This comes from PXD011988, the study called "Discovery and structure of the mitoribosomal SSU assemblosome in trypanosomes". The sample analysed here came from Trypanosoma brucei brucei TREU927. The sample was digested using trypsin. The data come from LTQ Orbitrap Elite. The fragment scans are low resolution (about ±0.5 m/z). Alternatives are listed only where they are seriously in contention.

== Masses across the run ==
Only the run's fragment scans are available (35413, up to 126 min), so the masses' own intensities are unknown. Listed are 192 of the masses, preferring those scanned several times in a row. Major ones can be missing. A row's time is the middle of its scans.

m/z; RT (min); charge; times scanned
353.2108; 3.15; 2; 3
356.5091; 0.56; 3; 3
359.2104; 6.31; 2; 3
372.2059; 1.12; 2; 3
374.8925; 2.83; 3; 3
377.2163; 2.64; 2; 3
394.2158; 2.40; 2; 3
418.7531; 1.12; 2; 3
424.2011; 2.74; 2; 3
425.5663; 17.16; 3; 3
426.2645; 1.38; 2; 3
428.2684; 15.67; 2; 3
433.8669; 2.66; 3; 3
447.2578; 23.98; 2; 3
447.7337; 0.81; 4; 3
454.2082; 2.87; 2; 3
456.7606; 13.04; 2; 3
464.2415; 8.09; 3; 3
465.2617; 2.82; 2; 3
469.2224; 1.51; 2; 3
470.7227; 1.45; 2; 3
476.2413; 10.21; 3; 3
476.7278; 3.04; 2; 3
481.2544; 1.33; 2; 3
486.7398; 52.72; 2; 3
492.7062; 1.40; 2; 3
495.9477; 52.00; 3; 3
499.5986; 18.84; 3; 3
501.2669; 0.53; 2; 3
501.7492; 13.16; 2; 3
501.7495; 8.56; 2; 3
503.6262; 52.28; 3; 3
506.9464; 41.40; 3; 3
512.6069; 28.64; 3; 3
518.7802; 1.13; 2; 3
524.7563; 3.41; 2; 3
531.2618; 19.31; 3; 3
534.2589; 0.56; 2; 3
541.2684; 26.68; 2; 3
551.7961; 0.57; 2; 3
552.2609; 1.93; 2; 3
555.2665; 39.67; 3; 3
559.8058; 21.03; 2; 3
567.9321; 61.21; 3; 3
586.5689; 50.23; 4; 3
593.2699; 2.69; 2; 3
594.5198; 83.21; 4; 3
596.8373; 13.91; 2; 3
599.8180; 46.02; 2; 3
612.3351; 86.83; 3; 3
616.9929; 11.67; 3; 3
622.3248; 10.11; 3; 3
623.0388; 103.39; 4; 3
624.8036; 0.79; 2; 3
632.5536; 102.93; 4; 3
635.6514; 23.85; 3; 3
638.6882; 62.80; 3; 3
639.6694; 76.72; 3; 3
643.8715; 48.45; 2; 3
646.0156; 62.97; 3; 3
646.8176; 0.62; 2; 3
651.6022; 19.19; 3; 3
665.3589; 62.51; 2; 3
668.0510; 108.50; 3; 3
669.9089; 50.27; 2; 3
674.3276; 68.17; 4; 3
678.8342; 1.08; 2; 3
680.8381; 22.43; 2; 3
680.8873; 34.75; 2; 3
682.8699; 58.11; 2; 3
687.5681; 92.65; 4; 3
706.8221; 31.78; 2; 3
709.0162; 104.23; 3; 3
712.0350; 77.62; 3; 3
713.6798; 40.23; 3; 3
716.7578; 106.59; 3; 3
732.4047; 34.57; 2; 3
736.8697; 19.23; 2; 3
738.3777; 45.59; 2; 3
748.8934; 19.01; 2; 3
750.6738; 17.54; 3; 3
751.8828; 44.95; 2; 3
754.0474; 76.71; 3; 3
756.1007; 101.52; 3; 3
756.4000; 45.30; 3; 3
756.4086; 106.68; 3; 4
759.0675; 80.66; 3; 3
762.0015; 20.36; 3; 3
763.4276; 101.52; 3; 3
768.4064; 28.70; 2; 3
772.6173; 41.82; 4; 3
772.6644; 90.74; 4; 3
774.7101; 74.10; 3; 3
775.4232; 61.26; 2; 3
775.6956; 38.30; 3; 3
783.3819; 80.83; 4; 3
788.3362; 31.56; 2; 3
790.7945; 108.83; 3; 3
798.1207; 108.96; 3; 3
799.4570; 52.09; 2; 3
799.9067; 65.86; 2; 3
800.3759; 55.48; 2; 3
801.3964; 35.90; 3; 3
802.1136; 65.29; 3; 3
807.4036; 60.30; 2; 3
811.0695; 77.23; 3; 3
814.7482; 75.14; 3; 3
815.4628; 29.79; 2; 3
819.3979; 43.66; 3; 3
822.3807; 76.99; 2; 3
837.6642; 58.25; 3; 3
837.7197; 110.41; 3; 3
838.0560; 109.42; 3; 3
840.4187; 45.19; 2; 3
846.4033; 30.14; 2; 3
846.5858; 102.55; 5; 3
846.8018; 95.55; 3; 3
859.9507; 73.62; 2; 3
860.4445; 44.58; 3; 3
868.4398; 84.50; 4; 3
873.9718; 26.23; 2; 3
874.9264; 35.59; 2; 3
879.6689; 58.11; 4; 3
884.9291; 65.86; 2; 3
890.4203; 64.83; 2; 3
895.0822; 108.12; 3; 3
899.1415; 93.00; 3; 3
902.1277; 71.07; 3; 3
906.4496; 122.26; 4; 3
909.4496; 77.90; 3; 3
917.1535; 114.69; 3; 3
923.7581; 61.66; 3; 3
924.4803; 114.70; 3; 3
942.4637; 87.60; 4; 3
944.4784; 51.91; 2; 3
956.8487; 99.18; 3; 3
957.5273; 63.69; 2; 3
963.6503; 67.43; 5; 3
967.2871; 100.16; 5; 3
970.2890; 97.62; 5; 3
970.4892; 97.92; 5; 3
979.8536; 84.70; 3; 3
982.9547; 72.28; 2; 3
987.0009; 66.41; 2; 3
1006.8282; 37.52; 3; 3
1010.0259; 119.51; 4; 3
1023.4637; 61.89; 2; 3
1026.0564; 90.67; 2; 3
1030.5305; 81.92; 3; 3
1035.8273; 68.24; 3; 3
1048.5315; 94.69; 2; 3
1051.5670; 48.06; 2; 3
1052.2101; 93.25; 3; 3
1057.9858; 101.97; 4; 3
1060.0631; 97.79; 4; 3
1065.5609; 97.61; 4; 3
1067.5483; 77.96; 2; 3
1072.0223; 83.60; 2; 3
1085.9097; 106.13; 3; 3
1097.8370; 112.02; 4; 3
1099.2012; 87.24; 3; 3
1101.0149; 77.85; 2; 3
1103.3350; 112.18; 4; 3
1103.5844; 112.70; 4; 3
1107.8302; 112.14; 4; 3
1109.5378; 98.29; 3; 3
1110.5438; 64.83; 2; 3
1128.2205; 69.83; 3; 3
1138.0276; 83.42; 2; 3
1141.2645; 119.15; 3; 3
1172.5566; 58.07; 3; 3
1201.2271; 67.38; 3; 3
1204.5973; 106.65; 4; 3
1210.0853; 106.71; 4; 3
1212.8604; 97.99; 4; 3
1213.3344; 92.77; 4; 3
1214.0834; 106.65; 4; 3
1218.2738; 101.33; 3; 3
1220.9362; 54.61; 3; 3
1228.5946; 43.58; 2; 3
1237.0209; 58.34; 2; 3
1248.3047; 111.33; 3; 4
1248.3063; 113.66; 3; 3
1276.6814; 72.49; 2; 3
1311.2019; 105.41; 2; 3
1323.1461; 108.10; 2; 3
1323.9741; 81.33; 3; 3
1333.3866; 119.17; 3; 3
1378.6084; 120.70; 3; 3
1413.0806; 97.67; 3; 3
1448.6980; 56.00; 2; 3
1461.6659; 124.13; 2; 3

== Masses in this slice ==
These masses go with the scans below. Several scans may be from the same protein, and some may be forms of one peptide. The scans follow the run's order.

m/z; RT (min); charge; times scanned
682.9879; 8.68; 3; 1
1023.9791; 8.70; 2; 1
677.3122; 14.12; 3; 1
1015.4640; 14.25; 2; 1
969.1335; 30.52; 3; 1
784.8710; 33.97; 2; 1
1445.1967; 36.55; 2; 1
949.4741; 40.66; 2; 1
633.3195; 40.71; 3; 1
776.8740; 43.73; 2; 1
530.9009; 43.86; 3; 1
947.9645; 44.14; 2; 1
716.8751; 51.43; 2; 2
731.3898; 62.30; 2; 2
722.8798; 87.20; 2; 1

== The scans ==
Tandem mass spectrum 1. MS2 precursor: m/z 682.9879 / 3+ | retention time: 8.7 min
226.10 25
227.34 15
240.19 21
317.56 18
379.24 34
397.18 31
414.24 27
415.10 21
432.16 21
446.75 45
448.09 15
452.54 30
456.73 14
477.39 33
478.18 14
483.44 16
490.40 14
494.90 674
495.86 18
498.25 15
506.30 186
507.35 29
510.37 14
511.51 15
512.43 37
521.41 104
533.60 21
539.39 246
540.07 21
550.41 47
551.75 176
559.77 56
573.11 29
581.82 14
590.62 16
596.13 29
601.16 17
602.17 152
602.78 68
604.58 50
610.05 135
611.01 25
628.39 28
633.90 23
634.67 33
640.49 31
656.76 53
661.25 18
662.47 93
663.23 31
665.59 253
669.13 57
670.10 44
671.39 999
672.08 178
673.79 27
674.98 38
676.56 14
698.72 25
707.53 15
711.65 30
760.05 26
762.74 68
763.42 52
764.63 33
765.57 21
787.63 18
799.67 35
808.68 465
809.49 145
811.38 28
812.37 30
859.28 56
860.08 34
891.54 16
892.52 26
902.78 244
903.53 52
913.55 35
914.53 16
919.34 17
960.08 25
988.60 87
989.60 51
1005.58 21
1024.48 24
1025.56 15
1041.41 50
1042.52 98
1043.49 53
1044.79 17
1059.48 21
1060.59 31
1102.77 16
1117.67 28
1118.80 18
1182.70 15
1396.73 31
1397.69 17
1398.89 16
Peak annotations: 506.30 -> y4+, 763.42 -> y6+, 988.60 -> y8+, 494.90 -> y8++, 1117.67 -> y9+, 610.05 -> y10++, 760.05 -> y12++, 808.68 -> y13++, 539.39 -> y13+++, 902.78 -> y15++, 602.17 -> y15+++, 960.08 -> y16++, 432.16 -> b4+, 1059.48 -> b9+, 226.10 -> b2-H2O+, 414.24 -> b4-H2O+, 812.37 -> b7-NH3+, 1041.41 -> b9-H2O+, 1042.52 -> b9-NH3+, 521.41 -> b9-H2O++, 507.35 -> y4+ iso1, 989.60 -> y8+ iso1, 1043.49 -> b9-NH3+ iso1, 1118.80 -> y9+ iso1
Peptide matches: {"QDSTPYHTEPQEKPAYR": 0.99}

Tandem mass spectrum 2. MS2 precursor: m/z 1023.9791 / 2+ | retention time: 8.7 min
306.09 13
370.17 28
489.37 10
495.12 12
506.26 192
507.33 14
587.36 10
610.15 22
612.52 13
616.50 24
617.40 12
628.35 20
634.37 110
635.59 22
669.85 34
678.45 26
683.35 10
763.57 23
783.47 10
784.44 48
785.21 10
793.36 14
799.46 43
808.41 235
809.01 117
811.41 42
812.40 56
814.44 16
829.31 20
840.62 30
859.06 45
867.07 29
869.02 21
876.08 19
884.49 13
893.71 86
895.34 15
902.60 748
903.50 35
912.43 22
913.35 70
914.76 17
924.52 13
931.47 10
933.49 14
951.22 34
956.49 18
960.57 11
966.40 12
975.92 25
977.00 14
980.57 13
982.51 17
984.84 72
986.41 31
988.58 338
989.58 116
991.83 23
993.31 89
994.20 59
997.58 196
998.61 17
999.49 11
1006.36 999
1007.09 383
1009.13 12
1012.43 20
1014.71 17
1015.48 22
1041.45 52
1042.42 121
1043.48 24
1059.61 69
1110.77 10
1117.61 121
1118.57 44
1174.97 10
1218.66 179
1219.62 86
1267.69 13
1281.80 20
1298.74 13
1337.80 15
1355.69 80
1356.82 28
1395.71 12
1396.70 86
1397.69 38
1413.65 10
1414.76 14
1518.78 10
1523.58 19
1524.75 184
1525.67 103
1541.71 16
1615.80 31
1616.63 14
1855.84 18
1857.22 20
The same neutral mass as scan 1, in a different charge state and at about the same time. The peaks in common include scan 1's b9+, y4+, y6+, y8+, y9+, y10++, y13++ and y15++.
Peak annotations: 506.26 -> y4+, 634.37 -> y5+, 763.57 -> y6+, 988.58 -> y8+, 1117.61 -> y9+, 1218.66 -> y10+, 610.15 -> y10++, 1355.69 -> y11+, 678.45 -> y11++, 1615.80 -> y13+, 808.41 -> y13++, 859.06 -> y14++, 902.60 -> y15++, 1059.61 -> b9+, 1413.65 -> b12+, 1541.71 -> b13+, 616.50 -> y5-H2O+, 799.46 -> y13-H2O++, 893.71 -> y15-H2O++, 811.41 -> b7-H2O+, 812.40 -> b7-NH3+, 912.43 -> b8-H2O+, 913.35 -> b8-NH3+, 1041.45 -> b9-H2O+, 1042.42 -> b9-NH3+, 1396.70 -> b12-NH3+, 1524.75 -> b13-NH3+, 507.33 -> y4+ iso1, 989.58 -> y8+ iso1, 1043.48 -> b9-NH3+ iso1, 1118.57 -> y9+ iso1, 1219.62 -> y10+ iso1, 1356.82 -> y11+ iso1, 1397.69 -> b12-NH3+ iso1, 1525.67 -> b13-NH3+ iso1, 1616.63 -> y13+ iso1
Peptide matches: {"QDSTPYHTEPQEKPAYR": 0.99}

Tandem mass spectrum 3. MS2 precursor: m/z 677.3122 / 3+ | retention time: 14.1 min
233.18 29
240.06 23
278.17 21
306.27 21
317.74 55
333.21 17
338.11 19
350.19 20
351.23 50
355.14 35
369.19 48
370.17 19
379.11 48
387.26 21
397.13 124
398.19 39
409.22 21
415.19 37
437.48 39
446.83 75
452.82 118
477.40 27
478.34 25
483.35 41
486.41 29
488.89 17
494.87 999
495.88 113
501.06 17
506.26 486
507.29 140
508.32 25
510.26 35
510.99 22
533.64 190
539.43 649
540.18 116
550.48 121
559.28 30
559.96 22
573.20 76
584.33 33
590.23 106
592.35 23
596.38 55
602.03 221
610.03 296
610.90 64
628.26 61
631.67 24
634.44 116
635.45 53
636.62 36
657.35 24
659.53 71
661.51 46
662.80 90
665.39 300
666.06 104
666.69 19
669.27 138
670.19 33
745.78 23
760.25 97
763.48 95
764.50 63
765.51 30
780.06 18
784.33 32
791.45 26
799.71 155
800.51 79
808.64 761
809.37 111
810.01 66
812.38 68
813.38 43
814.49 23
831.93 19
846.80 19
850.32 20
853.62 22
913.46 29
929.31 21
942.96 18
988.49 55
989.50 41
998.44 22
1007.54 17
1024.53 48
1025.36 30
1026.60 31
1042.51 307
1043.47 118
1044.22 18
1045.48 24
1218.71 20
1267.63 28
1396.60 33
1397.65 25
Compared with scan 1, this peptide measures about 17.03 Da lighter. Recurring here: that scan's y6+, y8+, y8++, y10++, y12++, y13++, y13+++ and y15+++. Shifted by that mass: that scan's b4+ to 415.19, b9+ to 1042.51.
Peak annotations: 409.22 -> y3+, 506.26 -> y4+, 763.48 -> y6+, 988.49 -> y8+, 494.87 -> y8++, 1218.71 -> y10+, 610.03 -> y10++, 452.82 -> y11+++, 760.25 -> y12++, 808.64 -> y13++, 539.43 -> y13+++, 602.03 -> y15+++, 415.19 -> b4+, 812.38 -> b7+, 913.46 -> b8+, 1042.51 -> b9+, 1267.63 -> b11+, 1396.60 -> b12+, 550.48 -> y9-H2O++, 799.71 -> y13-H2O++, 397.13 -> b4-H2O+, 657.35 -> b6-H2O+, 634.44 -> y5+ or b11++, 507.29 -> y4+ iso1, 813.38 -> b7+ iso1, 989.50 -> y8+ iso1, 1043.47 -> b9+ iso1, 1397.65 -> b12+ iso1
Peptide matches: {"[-17.0265]-QDSTPYHTEPQEKPAYR": 0.99}

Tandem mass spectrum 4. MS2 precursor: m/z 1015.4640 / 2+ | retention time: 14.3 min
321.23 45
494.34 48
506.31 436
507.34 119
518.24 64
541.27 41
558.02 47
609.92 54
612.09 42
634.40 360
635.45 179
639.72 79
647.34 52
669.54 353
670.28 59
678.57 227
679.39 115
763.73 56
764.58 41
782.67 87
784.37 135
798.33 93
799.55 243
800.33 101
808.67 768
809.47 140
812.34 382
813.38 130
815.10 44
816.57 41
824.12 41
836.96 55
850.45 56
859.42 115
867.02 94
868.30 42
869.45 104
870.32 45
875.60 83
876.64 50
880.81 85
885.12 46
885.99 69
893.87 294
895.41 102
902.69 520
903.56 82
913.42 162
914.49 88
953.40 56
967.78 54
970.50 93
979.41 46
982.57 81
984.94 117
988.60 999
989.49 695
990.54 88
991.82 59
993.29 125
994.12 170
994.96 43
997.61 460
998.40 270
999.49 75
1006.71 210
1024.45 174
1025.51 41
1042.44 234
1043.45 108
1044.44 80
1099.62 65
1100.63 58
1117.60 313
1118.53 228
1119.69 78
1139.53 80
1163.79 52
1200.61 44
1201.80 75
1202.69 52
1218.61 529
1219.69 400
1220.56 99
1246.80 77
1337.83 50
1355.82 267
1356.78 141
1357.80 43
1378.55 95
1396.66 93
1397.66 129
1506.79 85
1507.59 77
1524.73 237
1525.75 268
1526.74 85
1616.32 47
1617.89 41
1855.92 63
The same neutral mass as scan 3, at another charge and at about the same time. The peaks in common include that scan's b8+, b9+, b12+, y4+, y8+, y10+, y10++ and y13++.
Peak annotations: 506.31 -> y4+, 634.40 -> y5+, 988.60 -> y8+, 1117.60 -> y9+, 1218.61 -> y10+, 609.92 -> y10++, 1355.82 -> y11+, 678.57 -> y11++, 808.67 -> y13++, 859.42 -> y14++, 902.69 -> y15++, 812.34 -> b7+, 913.42 -> b8+, 1042.44 -> b9+, 1139.53 -> b10+, 1396.66 -> b12+, 1524.73 -> b13+, 1855.92 -> b16+, 321.23 -> y2-NH3+, 970.50 -> y8-H2O+, 1099.62 -> y9-H2O+, 1200.61 -> y10-H2O+, 1337.83 -> y11-H2O+, 669.54 -> y11-H2O++, 799.55 -> y13-H2O++, 494.34 -> b5-H2O+, 895.41 -> b8-H2O+, 1024.45 -> b9-H2O+, 1378.55 -> b12-H2O+, 647.34 -> a6+, 784.37 -> a7+, 1006.71 -> prec-H2O++, 507.34 -> y4+ iso1, 635.45 -> y5+ iso1, 813.38 -> b7+ iso1, 914.49 -> b8+ iso1, 989.49 -> y8+ iso1, 1043.45 -> b9+ iso1, 1118.53 -> y9+ iso1, 1219.69 -> y10+ iso1, 1356.78 -> y11+ iso1, 1525.75 -> b13+ iso1
Peptide matches: {"[-17.0265]-QDSTPYHTEPQEKPAYR": 0.99}

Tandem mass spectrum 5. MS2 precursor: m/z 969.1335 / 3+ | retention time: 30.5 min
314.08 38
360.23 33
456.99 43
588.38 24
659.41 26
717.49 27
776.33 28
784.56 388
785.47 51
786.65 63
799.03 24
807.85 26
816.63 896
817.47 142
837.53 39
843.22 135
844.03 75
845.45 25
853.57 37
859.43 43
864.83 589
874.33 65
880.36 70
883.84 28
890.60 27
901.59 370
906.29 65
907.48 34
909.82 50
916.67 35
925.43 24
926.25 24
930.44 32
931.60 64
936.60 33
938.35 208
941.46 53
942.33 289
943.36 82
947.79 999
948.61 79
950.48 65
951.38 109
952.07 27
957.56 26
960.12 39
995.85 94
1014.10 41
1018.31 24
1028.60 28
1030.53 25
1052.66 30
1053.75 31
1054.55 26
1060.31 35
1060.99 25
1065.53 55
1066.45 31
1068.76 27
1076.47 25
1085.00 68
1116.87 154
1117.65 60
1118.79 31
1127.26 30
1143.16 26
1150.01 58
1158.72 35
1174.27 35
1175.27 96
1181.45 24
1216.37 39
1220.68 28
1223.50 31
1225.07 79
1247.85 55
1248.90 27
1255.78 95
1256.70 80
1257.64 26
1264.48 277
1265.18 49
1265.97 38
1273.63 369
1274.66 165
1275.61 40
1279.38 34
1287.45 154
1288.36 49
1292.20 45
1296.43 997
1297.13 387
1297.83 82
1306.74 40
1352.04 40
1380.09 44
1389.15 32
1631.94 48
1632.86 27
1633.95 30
Peak annotations: 816.63 -> y14++, 938.35 -> y16++, 995.85 -> y17++, 1116.87 -> y19++, 1296.43 -> y22++, 864.83 -> y22+++, 314.08 -> b3+, 1030.53 -> b9+, 1273.63 -> b11+, 1225.07 -> b22++, 1306.74 -> b23++, 1380.09 -> b24++, 901.59 -> y23-H2O+++, 1297.83 -> b23-H2O++, 1274.66 -> b11+ iso1
Peptide matches: {"NAQPFDIEDKDPQGVQ[+0.9840]RPSPEVYM[+15.9949]K": 0.35, "NAQPFDIEDKDPQ[+0.9840]GVQRPSPEVYM[+15.9949]K": 0.30, "NAQPFDIEDKDPQGVQRPSPEVYM[+15.9949]K with an M+1 precursor": 0.20}
Deamidation and a 13C precursor both add about 1 Da.

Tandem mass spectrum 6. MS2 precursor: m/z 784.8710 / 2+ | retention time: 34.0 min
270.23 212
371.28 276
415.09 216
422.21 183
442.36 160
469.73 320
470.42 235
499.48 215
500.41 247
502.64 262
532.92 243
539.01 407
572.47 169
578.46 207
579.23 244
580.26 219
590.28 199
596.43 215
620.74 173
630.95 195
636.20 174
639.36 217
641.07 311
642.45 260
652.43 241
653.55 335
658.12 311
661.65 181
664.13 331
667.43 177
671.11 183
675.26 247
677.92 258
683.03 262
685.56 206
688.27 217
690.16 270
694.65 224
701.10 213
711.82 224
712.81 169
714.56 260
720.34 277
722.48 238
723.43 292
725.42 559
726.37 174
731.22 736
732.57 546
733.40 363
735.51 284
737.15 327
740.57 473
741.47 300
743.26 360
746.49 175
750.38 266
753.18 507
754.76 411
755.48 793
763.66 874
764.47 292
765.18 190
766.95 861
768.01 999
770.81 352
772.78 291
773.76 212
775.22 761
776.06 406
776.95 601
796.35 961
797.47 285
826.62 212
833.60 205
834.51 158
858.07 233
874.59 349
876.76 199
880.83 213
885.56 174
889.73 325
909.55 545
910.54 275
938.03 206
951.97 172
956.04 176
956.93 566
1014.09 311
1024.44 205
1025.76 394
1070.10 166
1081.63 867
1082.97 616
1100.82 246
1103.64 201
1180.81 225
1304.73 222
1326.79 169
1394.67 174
Peak annotations: 578.46 -> y4+, 725.42 -> y5+, 796.35 -> y6+, 909.55 -> y7+, 1024.44 -> y8+, 1081.63 -> y9+, 1180.81 -> y10+, 1394.67 -> b13+, 270.23 -> b3-H2O+, 371.28 -> b4-H2O+, 470.42 -> b5-H2O+, 726.37 -> y5+ iso1, 797.47 -> y6+ iso1, 910.54 -> y7+ iso1
Peptide matches: {"TGETVGDIAM[+15.9949]QQFR": 0.99}

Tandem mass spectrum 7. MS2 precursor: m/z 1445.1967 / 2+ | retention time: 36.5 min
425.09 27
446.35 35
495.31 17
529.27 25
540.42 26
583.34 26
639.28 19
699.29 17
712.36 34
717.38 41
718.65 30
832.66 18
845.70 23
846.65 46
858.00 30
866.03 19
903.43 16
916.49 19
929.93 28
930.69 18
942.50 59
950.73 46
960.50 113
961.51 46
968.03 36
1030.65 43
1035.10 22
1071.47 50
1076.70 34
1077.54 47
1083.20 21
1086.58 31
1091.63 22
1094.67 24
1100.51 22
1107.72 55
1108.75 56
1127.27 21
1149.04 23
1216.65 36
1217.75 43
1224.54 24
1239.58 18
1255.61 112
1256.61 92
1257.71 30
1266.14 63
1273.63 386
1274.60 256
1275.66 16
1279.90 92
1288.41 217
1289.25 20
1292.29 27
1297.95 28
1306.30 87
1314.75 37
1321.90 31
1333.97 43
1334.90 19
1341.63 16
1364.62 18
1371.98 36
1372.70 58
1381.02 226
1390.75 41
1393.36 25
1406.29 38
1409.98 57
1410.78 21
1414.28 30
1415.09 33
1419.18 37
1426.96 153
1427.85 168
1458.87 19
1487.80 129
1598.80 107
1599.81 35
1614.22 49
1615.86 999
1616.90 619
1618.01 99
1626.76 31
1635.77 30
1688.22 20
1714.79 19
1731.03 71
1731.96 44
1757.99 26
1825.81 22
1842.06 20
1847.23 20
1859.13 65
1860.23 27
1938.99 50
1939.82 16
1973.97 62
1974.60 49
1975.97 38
Peak annotations: 1390.75 -> y12+, 1615.86 -> y14+, 1731.03 -> y15+, 1859.13 -> y16+, 1973.97 -> y17+, 1108.75 -> y19++, 1288.41 -> y22++, 1030.65 -> b9+, 1273.63 -> b11+, 1938.99 -> b17+, 1306.30 -> b23++, 1216.65 -> y10-H2O+, 1217.75 -> y10-NH3+, 1372.70 -> y12-H2O+, 1598.80 -> y14-NH3+, 1255.61 -> b11-H2O+, 1274.60 -> b11+ iso1, 1599.81 -> y14-NH3+ iso1, 1616.90 -> y14+ iso1, 1731.96 -> y15+ iso1, 1860.23 -> y16+ iso1, 1939.82 -> b17+ iso1
Peptide matches: {"NAQPFDIEDKDPQGVQRPSPEVYMK with an M+1 precursor": 0.98}

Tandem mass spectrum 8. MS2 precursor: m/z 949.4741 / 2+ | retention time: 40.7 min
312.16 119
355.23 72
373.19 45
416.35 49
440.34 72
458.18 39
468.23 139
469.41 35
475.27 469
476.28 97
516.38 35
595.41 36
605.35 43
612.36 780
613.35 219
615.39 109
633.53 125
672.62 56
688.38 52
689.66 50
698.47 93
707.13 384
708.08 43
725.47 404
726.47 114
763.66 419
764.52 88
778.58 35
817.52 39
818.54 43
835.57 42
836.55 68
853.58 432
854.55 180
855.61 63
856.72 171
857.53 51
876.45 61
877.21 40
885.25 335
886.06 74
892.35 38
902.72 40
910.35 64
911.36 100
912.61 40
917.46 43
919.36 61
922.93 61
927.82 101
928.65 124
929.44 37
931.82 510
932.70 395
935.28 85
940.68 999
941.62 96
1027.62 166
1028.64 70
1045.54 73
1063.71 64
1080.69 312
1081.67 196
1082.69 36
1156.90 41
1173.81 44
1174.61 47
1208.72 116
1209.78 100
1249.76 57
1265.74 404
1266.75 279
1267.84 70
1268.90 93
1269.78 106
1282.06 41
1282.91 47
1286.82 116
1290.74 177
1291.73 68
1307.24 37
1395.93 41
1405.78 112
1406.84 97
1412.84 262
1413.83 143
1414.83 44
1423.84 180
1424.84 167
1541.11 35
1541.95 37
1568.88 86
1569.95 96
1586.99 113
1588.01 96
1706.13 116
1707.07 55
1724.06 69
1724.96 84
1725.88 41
Peak annotations: 312.16 -> y2+, 475.27 -> y3+, 612.36 -> y4+, 725.47 -> y5+, 853.58 -> y6+, 1080.69 -> y8+, 1208.72 -> y9+, 1265.74 -> y10+, 1412.84 -> y11+, 707.13 -> y11++, 763.66 -> y12++, 856.72 -> y13++, 885.25 -> y14++, 373.19 -> b3+, 818.54 -> b7+, 1045.54 -> b9+, 1173.81 -> b10+, 1286.82 -> b11+, 1423.84 -> b12+, 1586.99 -> b13+, 1724.06 -> b14+, 595.41 -> y4-NH3+, 835.57 -> y6-H2O+, 836.55 -> y6-NH3+, 1063.71 -> y8-NH3+, 355.23 -> b3-H2O+, 615.39 -> b5-H2O+, 1027.62 -> b9-H2O+, 1269.78 -> b11-NH3+, 1405.78 -> b12-H2O+, 1568.88 -> b13-H2O+, 1569.95 -> b13-NH3+, 633.53 -> b5+ or y10++, 940.68 -> prec-H2O++, 476.28 -> y3+ iso1, 613.35 -> y4+ iso1, 726.47 -> y5+ iso1, 854.55 -> y6+ iso1, 1081.67 -> y8+ iso1, 1209.78 -> y9+ iso1, 1266.75 -> y10+ iso1, 1413.83 -> y11+ iso1, 1424.84 -> b12+ iso1, 1588.01 -> b13+ iso1, 1724.96 -> b14+ iso1
Peptide matches: {"EGWLFGQQVQLHYHR": 0.99}

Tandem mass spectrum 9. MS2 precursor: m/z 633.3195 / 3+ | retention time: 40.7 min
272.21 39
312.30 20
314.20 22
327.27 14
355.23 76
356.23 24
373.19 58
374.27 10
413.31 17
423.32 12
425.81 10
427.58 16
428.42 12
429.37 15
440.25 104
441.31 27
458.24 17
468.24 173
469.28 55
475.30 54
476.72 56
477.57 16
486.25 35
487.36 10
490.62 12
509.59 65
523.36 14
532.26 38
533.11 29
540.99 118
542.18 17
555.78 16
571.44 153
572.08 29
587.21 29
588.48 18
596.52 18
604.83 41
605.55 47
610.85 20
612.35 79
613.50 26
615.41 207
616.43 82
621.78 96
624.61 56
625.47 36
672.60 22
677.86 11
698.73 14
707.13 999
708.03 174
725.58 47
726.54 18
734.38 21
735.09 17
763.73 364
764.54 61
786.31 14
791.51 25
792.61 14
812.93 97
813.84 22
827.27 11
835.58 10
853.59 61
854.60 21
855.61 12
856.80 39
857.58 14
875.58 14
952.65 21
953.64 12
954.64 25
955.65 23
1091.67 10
Same neutral mass as scan 8, at another charge and at about the same time. Recurring here: that scan's b3+, y3+, y4+, y5+, y11++ and y12++.
Peak annotations: 475.30 -> y3+, 612.35 -> y4+, 725.58 -> y5+, 952.65 -> y7+, 476.72 -> y7++, 540.99 -> y8++, 604.83 -> y9++, 707.13 -> y11++, 763.73 -> y12++, 571.44 -> y13+++, 373.19 -> b3+, 486.25 -> b4+, 355.23 -> b3-H2O+, 468.24 -> b4-H2O+, 615.41 -> b5-H2O+, 356.23 -> b3-H2O+ iso1, 374.27 -> b3+ iso1, 469.28 -> b4-H2O+ iso1, 487.36 -> b4+ iso1, 613.50 -> y4+ iso1, 616.43 -> b5-H2O+ iso1, 726.54 -> y5+ iso1, 953.64 -> y7+ iso1
Peptide matches: {"EGWLFGQQVQLHYHR": 0.99}

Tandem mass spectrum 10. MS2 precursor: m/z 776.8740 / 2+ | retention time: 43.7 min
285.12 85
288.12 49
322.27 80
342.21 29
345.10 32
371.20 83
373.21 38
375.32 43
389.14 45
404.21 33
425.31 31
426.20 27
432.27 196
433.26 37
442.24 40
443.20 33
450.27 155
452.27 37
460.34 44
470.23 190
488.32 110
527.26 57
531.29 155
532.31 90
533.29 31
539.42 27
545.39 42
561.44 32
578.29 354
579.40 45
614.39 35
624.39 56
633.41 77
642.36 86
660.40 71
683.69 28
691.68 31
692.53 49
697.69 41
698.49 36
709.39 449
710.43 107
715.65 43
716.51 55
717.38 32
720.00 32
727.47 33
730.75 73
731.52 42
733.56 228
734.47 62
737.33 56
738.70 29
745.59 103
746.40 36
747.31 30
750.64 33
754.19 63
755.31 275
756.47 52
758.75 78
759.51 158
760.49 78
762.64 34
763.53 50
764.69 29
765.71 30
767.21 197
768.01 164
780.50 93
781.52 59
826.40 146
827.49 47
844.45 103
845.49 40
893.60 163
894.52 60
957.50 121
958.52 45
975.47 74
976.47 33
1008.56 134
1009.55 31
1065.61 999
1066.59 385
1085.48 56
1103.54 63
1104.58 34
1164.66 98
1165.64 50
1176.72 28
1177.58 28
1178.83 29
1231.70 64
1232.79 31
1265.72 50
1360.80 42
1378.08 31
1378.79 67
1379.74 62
Compared with scan 6, this peptide measures about 15.99 Da lighter. Shared peaks include that scan's y4+. Moved by the same mass: scan 6's b13+ to 1378.79, y5+ to 709.39, y6+ to 780.50, y7+ to 893.60, y8+ to 1008.56.
Peak annotations: 322.27 -> y2+, 450.27 -> y3+, 578.29 -> y4+, 709.39 -> y5+, 780.50 -> y6+, 893.60 -> y7+, 1008.56 -> y8+, 1065.61 -> y9+, 1164.66 -> y10+, 1265.72 -> y11+, 288.12 -> b3+, 389.14 -> b4+, 488.32 -> b5+, 545.39 -> b6+, 660.40 -> b7+, 844.45 -> b9+, 975.47 -> b10+, 1103.54 -> b11+, 1231.70 -> b12+, 1378.79 -> b13+, 432.27 -> y3-H2O+, 561.44 -> y4-NH3+, 371.20 -> b4-H2O+, 470.23 -> b5-H2O+, 527.26 -> b6-H2O+, 642.36 -> b7-H2O+, 826.40 -> b9-H2O+, 957.50 -> b10-H2O+, 1085.48 -> b11-H2O+, 460.34 -> a5+, 579.40 -> y4+ iso1, 710.43 -> y5+ iso1, 781.52 -> y6+ iso1, 827.49 -> b9-H2O+ iso1, 845.49 -> b9+ iso1, 894.52 -> y7+ iso1, 958.52 -> b10-H2O+ iso1, 976.47 -> b10+ iso1, 1009.55 -> y8+ iso1, 1066.59 -> y9+ iso1, 1104.58 -> b11+ iso1, 1165.64 -> y10+ iso1, 1232.79 -> b12+ iso1, 1379.74 -> b13+ iso1
Peptide matches: {"TGETVGDIAMQQFR": 0.99}

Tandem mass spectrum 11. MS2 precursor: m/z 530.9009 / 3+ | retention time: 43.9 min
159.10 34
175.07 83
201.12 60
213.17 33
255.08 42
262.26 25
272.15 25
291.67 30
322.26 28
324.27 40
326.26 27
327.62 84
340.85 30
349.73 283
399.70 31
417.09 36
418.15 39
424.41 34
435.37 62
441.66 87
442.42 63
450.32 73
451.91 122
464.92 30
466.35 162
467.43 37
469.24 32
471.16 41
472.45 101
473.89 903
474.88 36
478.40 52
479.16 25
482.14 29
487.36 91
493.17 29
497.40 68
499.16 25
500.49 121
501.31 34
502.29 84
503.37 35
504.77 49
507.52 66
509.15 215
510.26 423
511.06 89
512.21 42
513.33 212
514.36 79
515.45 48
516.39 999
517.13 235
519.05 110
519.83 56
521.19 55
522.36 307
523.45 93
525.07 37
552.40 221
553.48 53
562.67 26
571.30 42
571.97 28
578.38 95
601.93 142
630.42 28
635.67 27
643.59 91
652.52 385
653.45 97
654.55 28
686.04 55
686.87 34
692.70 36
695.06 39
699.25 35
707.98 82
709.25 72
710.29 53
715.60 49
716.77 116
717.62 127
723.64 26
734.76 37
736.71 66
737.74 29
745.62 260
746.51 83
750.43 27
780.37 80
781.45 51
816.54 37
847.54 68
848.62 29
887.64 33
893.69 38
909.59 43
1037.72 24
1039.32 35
Against scan 10, this peptide measures about 37.95 Da heavier. Recurring here: scan 10's y2+, y3+, y4+ and y6+.
Peak annotations: 175.07 -> y1+, 322.26 -> y2+, 450.32 -> y3+, 578.38 -> y4+, 780.37 -> y6+, 552.40 -> y9++, 601.93 -> y10++, 652.52 -> y11++, 716.77 -> y12++, 745.62 -> y13++, 159.10 -> b2+, 349.73 -> b7++, 441.66 -> b9++, 707.98 -> y12-H2O++, 781.45 -> y6+ iso1
Peptide matches: {"TGETVGDIAMQQFR plus a calcium ion in place of two protons (+37.947 Da), site not determined": 0.90}

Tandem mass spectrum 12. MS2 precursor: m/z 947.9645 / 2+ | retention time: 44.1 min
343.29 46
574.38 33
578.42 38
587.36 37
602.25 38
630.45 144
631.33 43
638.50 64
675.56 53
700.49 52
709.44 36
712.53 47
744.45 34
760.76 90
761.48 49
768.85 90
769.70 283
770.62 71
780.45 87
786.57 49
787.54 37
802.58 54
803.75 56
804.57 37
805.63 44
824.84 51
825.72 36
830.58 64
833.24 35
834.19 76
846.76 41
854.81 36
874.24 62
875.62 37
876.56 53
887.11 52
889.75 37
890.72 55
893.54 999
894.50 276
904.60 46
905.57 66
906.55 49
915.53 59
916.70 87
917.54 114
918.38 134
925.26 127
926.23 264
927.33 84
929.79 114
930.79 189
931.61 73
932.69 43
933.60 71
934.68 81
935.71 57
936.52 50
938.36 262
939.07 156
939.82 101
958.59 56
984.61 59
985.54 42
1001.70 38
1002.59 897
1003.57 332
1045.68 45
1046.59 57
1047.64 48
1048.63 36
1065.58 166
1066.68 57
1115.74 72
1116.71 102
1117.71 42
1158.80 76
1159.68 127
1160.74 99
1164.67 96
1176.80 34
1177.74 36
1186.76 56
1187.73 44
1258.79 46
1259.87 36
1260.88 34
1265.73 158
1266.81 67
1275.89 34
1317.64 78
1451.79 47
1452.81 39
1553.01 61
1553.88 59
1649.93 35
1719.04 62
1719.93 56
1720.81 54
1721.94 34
Against scan 10, this peptide measures about 342.18 Da heavier. Recurring here: scan 10's y4+, y5+, y6+, y7+, y9+, y10+ and y11+. Moved by the same mass: that scan's b3+ to 630.45 (b5+ here), b5+ to 830.58 (b7+ here), b7+ to 1002.59 (b9+ here), b9+ to 1186.76 (b11+ here), b10+ to 1317.64 (b12+ here).
Peak annotations: 578.42 -> y4+, 709.44 -> y5+, 780.45 -> y6+, 893.54 -> y7+, 1065.58 -> y9+, 1164.67 -> y10+, 1265.73 -> y11+, 1451.79 -> y13+, 343.29 -> b2+, 630.45 -> b5+, 830.58 -> b7+, 1002.59 -> b9+, 1115.74 -> b10+, 1186.76 -> b11+, 1317.64 -> b12+, 875.62 -> y7-H2O+, 876.56 -> y7-NH3+, 984.61 -> b9-H2O+, 802.58 -> a7+, 939.07 -> prec-H2O++, 631.33 -> b5+ iso1, 894.50 -> y7+ iso1, 1003.57 -> b9+ iso1, 1066.68 -> y9+ iso1, 1187.73 -> b11+ iso1, 1266.81 -> y11+ iso1, 1452.81 -> y13+ iso1
Peptide matches: {"WRTGETVGDIAMQQFR": 0.99}

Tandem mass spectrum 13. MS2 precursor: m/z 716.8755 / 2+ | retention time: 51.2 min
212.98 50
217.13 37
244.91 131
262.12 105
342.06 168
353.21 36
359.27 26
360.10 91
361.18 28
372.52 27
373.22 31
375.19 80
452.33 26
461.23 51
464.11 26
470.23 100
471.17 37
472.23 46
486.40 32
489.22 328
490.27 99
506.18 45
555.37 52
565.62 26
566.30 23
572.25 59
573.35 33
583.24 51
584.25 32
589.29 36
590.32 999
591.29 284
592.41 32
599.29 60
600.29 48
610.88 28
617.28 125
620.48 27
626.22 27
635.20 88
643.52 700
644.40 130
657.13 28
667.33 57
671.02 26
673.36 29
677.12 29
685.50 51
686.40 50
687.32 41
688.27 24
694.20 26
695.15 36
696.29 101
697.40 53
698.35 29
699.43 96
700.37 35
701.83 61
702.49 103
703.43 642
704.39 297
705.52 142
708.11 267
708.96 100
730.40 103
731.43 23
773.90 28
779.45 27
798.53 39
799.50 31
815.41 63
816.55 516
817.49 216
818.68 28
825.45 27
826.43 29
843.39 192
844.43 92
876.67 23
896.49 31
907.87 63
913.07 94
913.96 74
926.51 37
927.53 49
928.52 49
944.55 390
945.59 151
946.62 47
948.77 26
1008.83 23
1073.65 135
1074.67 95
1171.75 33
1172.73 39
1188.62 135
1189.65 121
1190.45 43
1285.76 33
Peak annotations: 262.12 -> y2+, 375.19 -> y3+, 590.32 -> y5+, 703.43 -> y6+, 816.55 -> y7+, 944.55 -> y8+, 1073.65 -> y9+, 1188.62 -> y10+, 1285.76 -> y11+, 643.52 -> y11++, 360.10 -> b3+, 617.28 -> b5+, 730.40 -> b6+, 843.39 -> b7+, 685.50 -> y6-H2O+, 798.53 -> y7-H2O+, 342.06 -> b3-H2O+, 599.29 -> b5-H2O+, 825.45 -> b7-H2O+, 826.43 -> b7-NH3+, 217.13 -> a2+, 461.23 -> a4+, 589.29 -> a5+, 815.41 -> a7+, 489.22 -> b4+ or y4+, 708.11 -> prec-H2O++, 361.18 -> b3+ iso1, 591.29 -> y5+ iso1, 704.39 -> y6+ iso1, 731.43 -> b6+ iso1, 817.49 -> y7+ iso1, 844.43 -> b7+ iso1, 945.59 -> y8+ iso1, 1074.67 -> y9+ iso1, 1189.65 -> y10+ iso1
Peptide matches: {"FPDEQLITNLSR": 0.99}

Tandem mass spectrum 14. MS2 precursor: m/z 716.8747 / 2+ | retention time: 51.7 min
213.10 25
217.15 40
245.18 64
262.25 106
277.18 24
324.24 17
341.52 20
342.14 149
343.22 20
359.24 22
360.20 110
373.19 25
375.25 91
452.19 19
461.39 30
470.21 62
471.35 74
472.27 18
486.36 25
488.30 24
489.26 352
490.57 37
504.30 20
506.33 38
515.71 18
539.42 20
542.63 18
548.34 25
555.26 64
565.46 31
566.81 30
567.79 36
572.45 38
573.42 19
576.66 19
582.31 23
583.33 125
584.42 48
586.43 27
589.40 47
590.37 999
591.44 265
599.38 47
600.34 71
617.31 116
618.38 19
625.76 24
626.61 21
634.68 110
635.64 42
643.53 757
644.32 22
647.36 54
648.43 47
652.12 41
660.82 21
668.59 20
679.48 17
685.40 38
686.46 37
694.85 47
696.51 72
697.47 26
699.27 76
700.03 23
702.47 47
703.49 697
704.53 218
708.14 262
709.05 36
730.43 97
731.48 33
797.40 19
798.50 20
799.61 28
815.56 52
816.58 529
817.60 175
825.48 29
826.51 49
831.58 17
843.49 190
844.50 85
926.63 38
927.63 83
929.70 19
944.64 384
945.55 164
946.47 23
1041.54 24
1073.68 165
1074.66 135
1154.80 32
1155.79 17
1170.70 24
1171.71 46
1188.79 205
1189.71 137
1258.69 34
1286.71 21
Same precursor as scan 13 and at about the same time. Shared peaks include that scan's y3+, y5+, y6+, y7+, y8+, y9+, y10+ and y11++.
Peak annotations: 262.25 -> y2+, 375.25 -> y3+, 590.37 -> y5+, 703.49 -> y6+, 816.58 -> y7+, 944.64 -> y8+, 1073.68 -> y9+, 1188.79 -> y10+, 643.53 -> y11++, 360.20 -> b3+, 617.31 -> b5+, 730.43 -> b6+, 843.49 -> b7+, 1258.69 -> b11+, 572.45 -> y5-H2O+, 685.40 -> y6-H2O+, 798.50 -> y7-H2O+, 799.61 -> y7-NH3+, 927.63 -> y8-NH3+, 1170.70 -> y10-H2O+, 342.14 -> b3-H2O+, 599.38 -> b5-H2O+, 600.34 -> b5-NH3+, 825.48 -> b7-H2O+, 826.51 -> b7-NH3+, 1041.54 -> b9-NH3+, 217.15 -> a2+, 589.40 -> a5+, 702.47 -> a6+, 489.26 -> b4+ or y4+, 708.14 -> prec-H2O++, 591.44 -> y5+ iso1, 618.38 -> b5+ iso1, 704.53 -> y6+ iso1, 731.48 -> b6+ iso1, 817.60 -> y7+ iso1, 844.50 -> b7+ iso1, 945.55 -> y8+ iso1, 1074.66 -> y9+ iso1, 1189.71 -> y10+ iso1
Peptide matches: {"FPDEQLITNLSR": 0.99}

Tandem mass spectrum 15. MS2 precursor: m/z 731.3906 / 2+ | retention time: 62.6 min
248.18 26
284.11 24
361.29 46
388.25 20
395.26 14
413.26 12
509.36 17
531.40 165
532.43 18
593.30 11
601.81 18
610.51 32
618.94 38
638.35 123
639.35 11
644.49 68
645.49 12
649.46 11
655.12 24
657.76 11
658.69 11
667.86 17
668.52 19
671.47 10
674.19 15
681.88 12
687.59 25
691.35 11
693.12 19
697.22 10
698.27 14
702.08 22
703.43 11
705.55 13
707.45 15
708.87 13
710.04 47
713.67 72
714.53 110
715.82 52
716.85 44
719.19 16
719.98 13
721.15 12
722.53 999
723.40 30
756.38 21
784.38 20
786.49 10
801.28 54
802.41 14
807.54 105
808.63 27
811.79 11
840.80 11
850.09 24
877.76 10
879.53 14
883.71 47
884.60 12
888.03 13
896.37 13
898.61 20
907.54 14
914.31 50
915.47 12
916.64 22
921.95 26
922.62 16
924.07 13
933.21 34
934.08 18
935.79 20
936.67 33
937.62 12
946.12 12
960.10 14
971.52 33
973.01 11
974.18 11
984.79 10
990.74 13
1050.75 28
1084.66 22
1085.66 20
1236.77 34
Peak annotations: 248.18 -> y2+, 361.29 -> y3+, 531.40 -> y5+, 644.49 -> y6+, 807.54 -> y7+, 936.67 -> y8+, 1050.75 -> y9+, 1236.77 -> y10+, 618.94 -> y10++, 638.35 -> b5-NH3+, 801.28 -> b6-NH3+, 971.52 -> b8-NH3+, 1084.66 -> b9-NH3+, 722.53 -> prec-H2O++, 532.43 -> y5+ iso1, 639.35 -> b5-NH3+ iso1, 645.49 -> y6+ iso1, 802.41 -> b6-NH3+ iso1, 808.63 -> y7+ iso1, 937.62 -> y8+ iso1
Peptide matches: {"QPWNEYIGLLTK": 0.99}

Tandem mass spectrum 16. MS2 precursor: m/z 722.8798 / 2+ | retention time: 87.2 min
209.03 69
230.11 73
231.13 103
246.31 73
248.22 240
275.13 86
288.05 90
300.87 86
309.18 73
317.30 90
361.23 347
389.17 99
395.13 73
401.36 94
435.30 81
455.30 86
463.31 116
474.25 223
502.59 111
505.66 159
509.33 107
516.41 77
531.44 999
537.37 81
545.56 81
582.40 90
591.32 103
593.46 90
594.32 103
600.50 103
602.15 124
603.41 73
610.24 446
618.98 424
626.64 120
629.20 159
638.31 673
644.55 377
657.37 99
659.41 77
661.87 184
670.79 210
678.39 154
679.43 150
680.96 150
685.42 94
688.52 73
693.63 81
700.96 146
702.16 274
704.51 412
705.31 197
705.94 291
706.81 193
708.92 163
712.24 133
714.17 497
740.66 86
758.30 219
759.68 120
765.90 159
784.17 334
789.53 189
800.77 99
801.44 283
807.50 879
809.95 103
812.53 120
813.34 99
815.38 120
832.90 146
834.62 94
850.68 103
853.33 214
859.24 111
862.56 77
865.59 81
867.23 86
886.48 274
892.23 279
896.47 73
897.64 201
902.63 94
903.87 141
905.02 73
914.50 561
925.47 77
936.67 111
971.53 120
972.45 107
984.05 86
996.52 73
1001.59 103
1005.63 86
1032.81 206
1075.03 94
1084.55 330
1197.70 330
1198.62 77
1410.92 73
Relative to scan 15, the neutral mass is about 17.02 Da lighter. Recurring here: that scan's y2+, y3+, y5+, y6+, y7+, y8+ and y10++.
Peak annotations: 248.22 -> y2+, 361.23 -> y3+, 474.25 -> y4+, 531.44 -> y5+, 644.55 -> y6+, 807.50 -> y7+, 936.67 -> y8+, 618.98 -> y10++, 209.03 -> b2+, 395.13 -> b3+, 509.33 -> b4+, 638.31 -> b5+, 801.44 -> b6+, 914.50 -> b7+, 971.53 -> b8+, 1084.55 -> b9+, 1197.70 -> b10+, 230.11 -> y2-H2O+, 789.53 -> y7-H2O+, 896.47 -> b7-H2O+, 886.48 -> a7+, 714.17 -> prec-H2O++, 1198.62 -> b10+ iso1
Peptide matches: {"[-17.0265]-QPWNEYIGLLTK": 0.99}

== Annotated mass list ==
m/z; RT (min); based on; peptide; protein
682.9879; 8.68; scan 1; QDSTPYHTEPQEKPAYR; Mitochondrial ribosomal protein S18 (Q38AS2)
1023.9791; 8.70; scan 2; QDSTPYHTEPQEKPAYR; Mitochondrial ribosomal protein S18 (Q38AS2)
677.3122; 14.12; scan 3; [-17.0265]-QDSTPYHTEPQEKPAYR; Mitochondrial ribosomal protein S18 (Q38AS2)
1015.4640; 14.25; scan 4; [-17.0265]-QDSTPYHTEPQEKPAYR; Mitochondrial ribosomal protein S18 (Q38AS2)
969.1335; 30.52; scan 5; NAQPFDIEDKDPQGVQ[+0.9840]RPSPEVYM[+15.9949]K (uncertain); Mitochondrial ribosomal protein S18 (Q38AS2)
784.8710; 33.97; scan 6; TGETVGDIAM[+15.9949]QQFR; Mitochondrial ribosomal protein S18 (Q38AS2)
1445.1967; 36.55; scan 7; NAQPFDIEDKDPQGVQRPSPEVYMK with an M+1 precursor; Mitochondrial ribosomal protein S18 (Q38AS2)
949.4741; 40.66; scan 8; EGWLFGQQVQLHYHR; Mitochondrial ribosomal protein S18 (Q38AS2)
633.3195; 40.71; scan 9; EGWLFGQQVQLHYHR; Mitochondrial ribosomal protein S18 (Q38AS2)
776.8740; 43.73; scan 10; TGETVGDIAMQQFR; Mitochondrial ribosomal protein S18 (Q38AS2)
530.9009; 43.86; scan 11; TGETVGDIAMQQFR plus a calcium ion in place of two protons (+37.947 Da), site not determined; Mitochondrial ribosomal protein S18 (Q38AS2)
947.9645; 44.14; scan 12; WRTGETVGDIAMQQFR; Mitochondrial ribosomal protein S18 (Q38AS2)
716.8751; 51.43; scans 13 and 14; FPDEQLITNLSR; Mitochondrial ribosomal protein S18 (Q38AS2)
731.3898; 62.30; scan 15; QPWNEYIGLLTK; Mitochondrial ribosomal protein S18 (Q38AS2)
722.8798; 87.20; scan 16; [-17.0265]-QPWNEYIGLLTK; Mitochondrial ribosomal protein S18 (Q38AS2)

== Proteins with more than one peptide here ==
- Scans 1, 2, 3, 4, 5, 6, 7, 8, 9, 10, 11, 12, 13, 14, 15 and 16: 7 peptides of Mitochondrial ribosomal protein S18 (Tb10.6k15.3900, Q38AS2). These scans cover residues 21-49 and 56-123 of its 320 residues.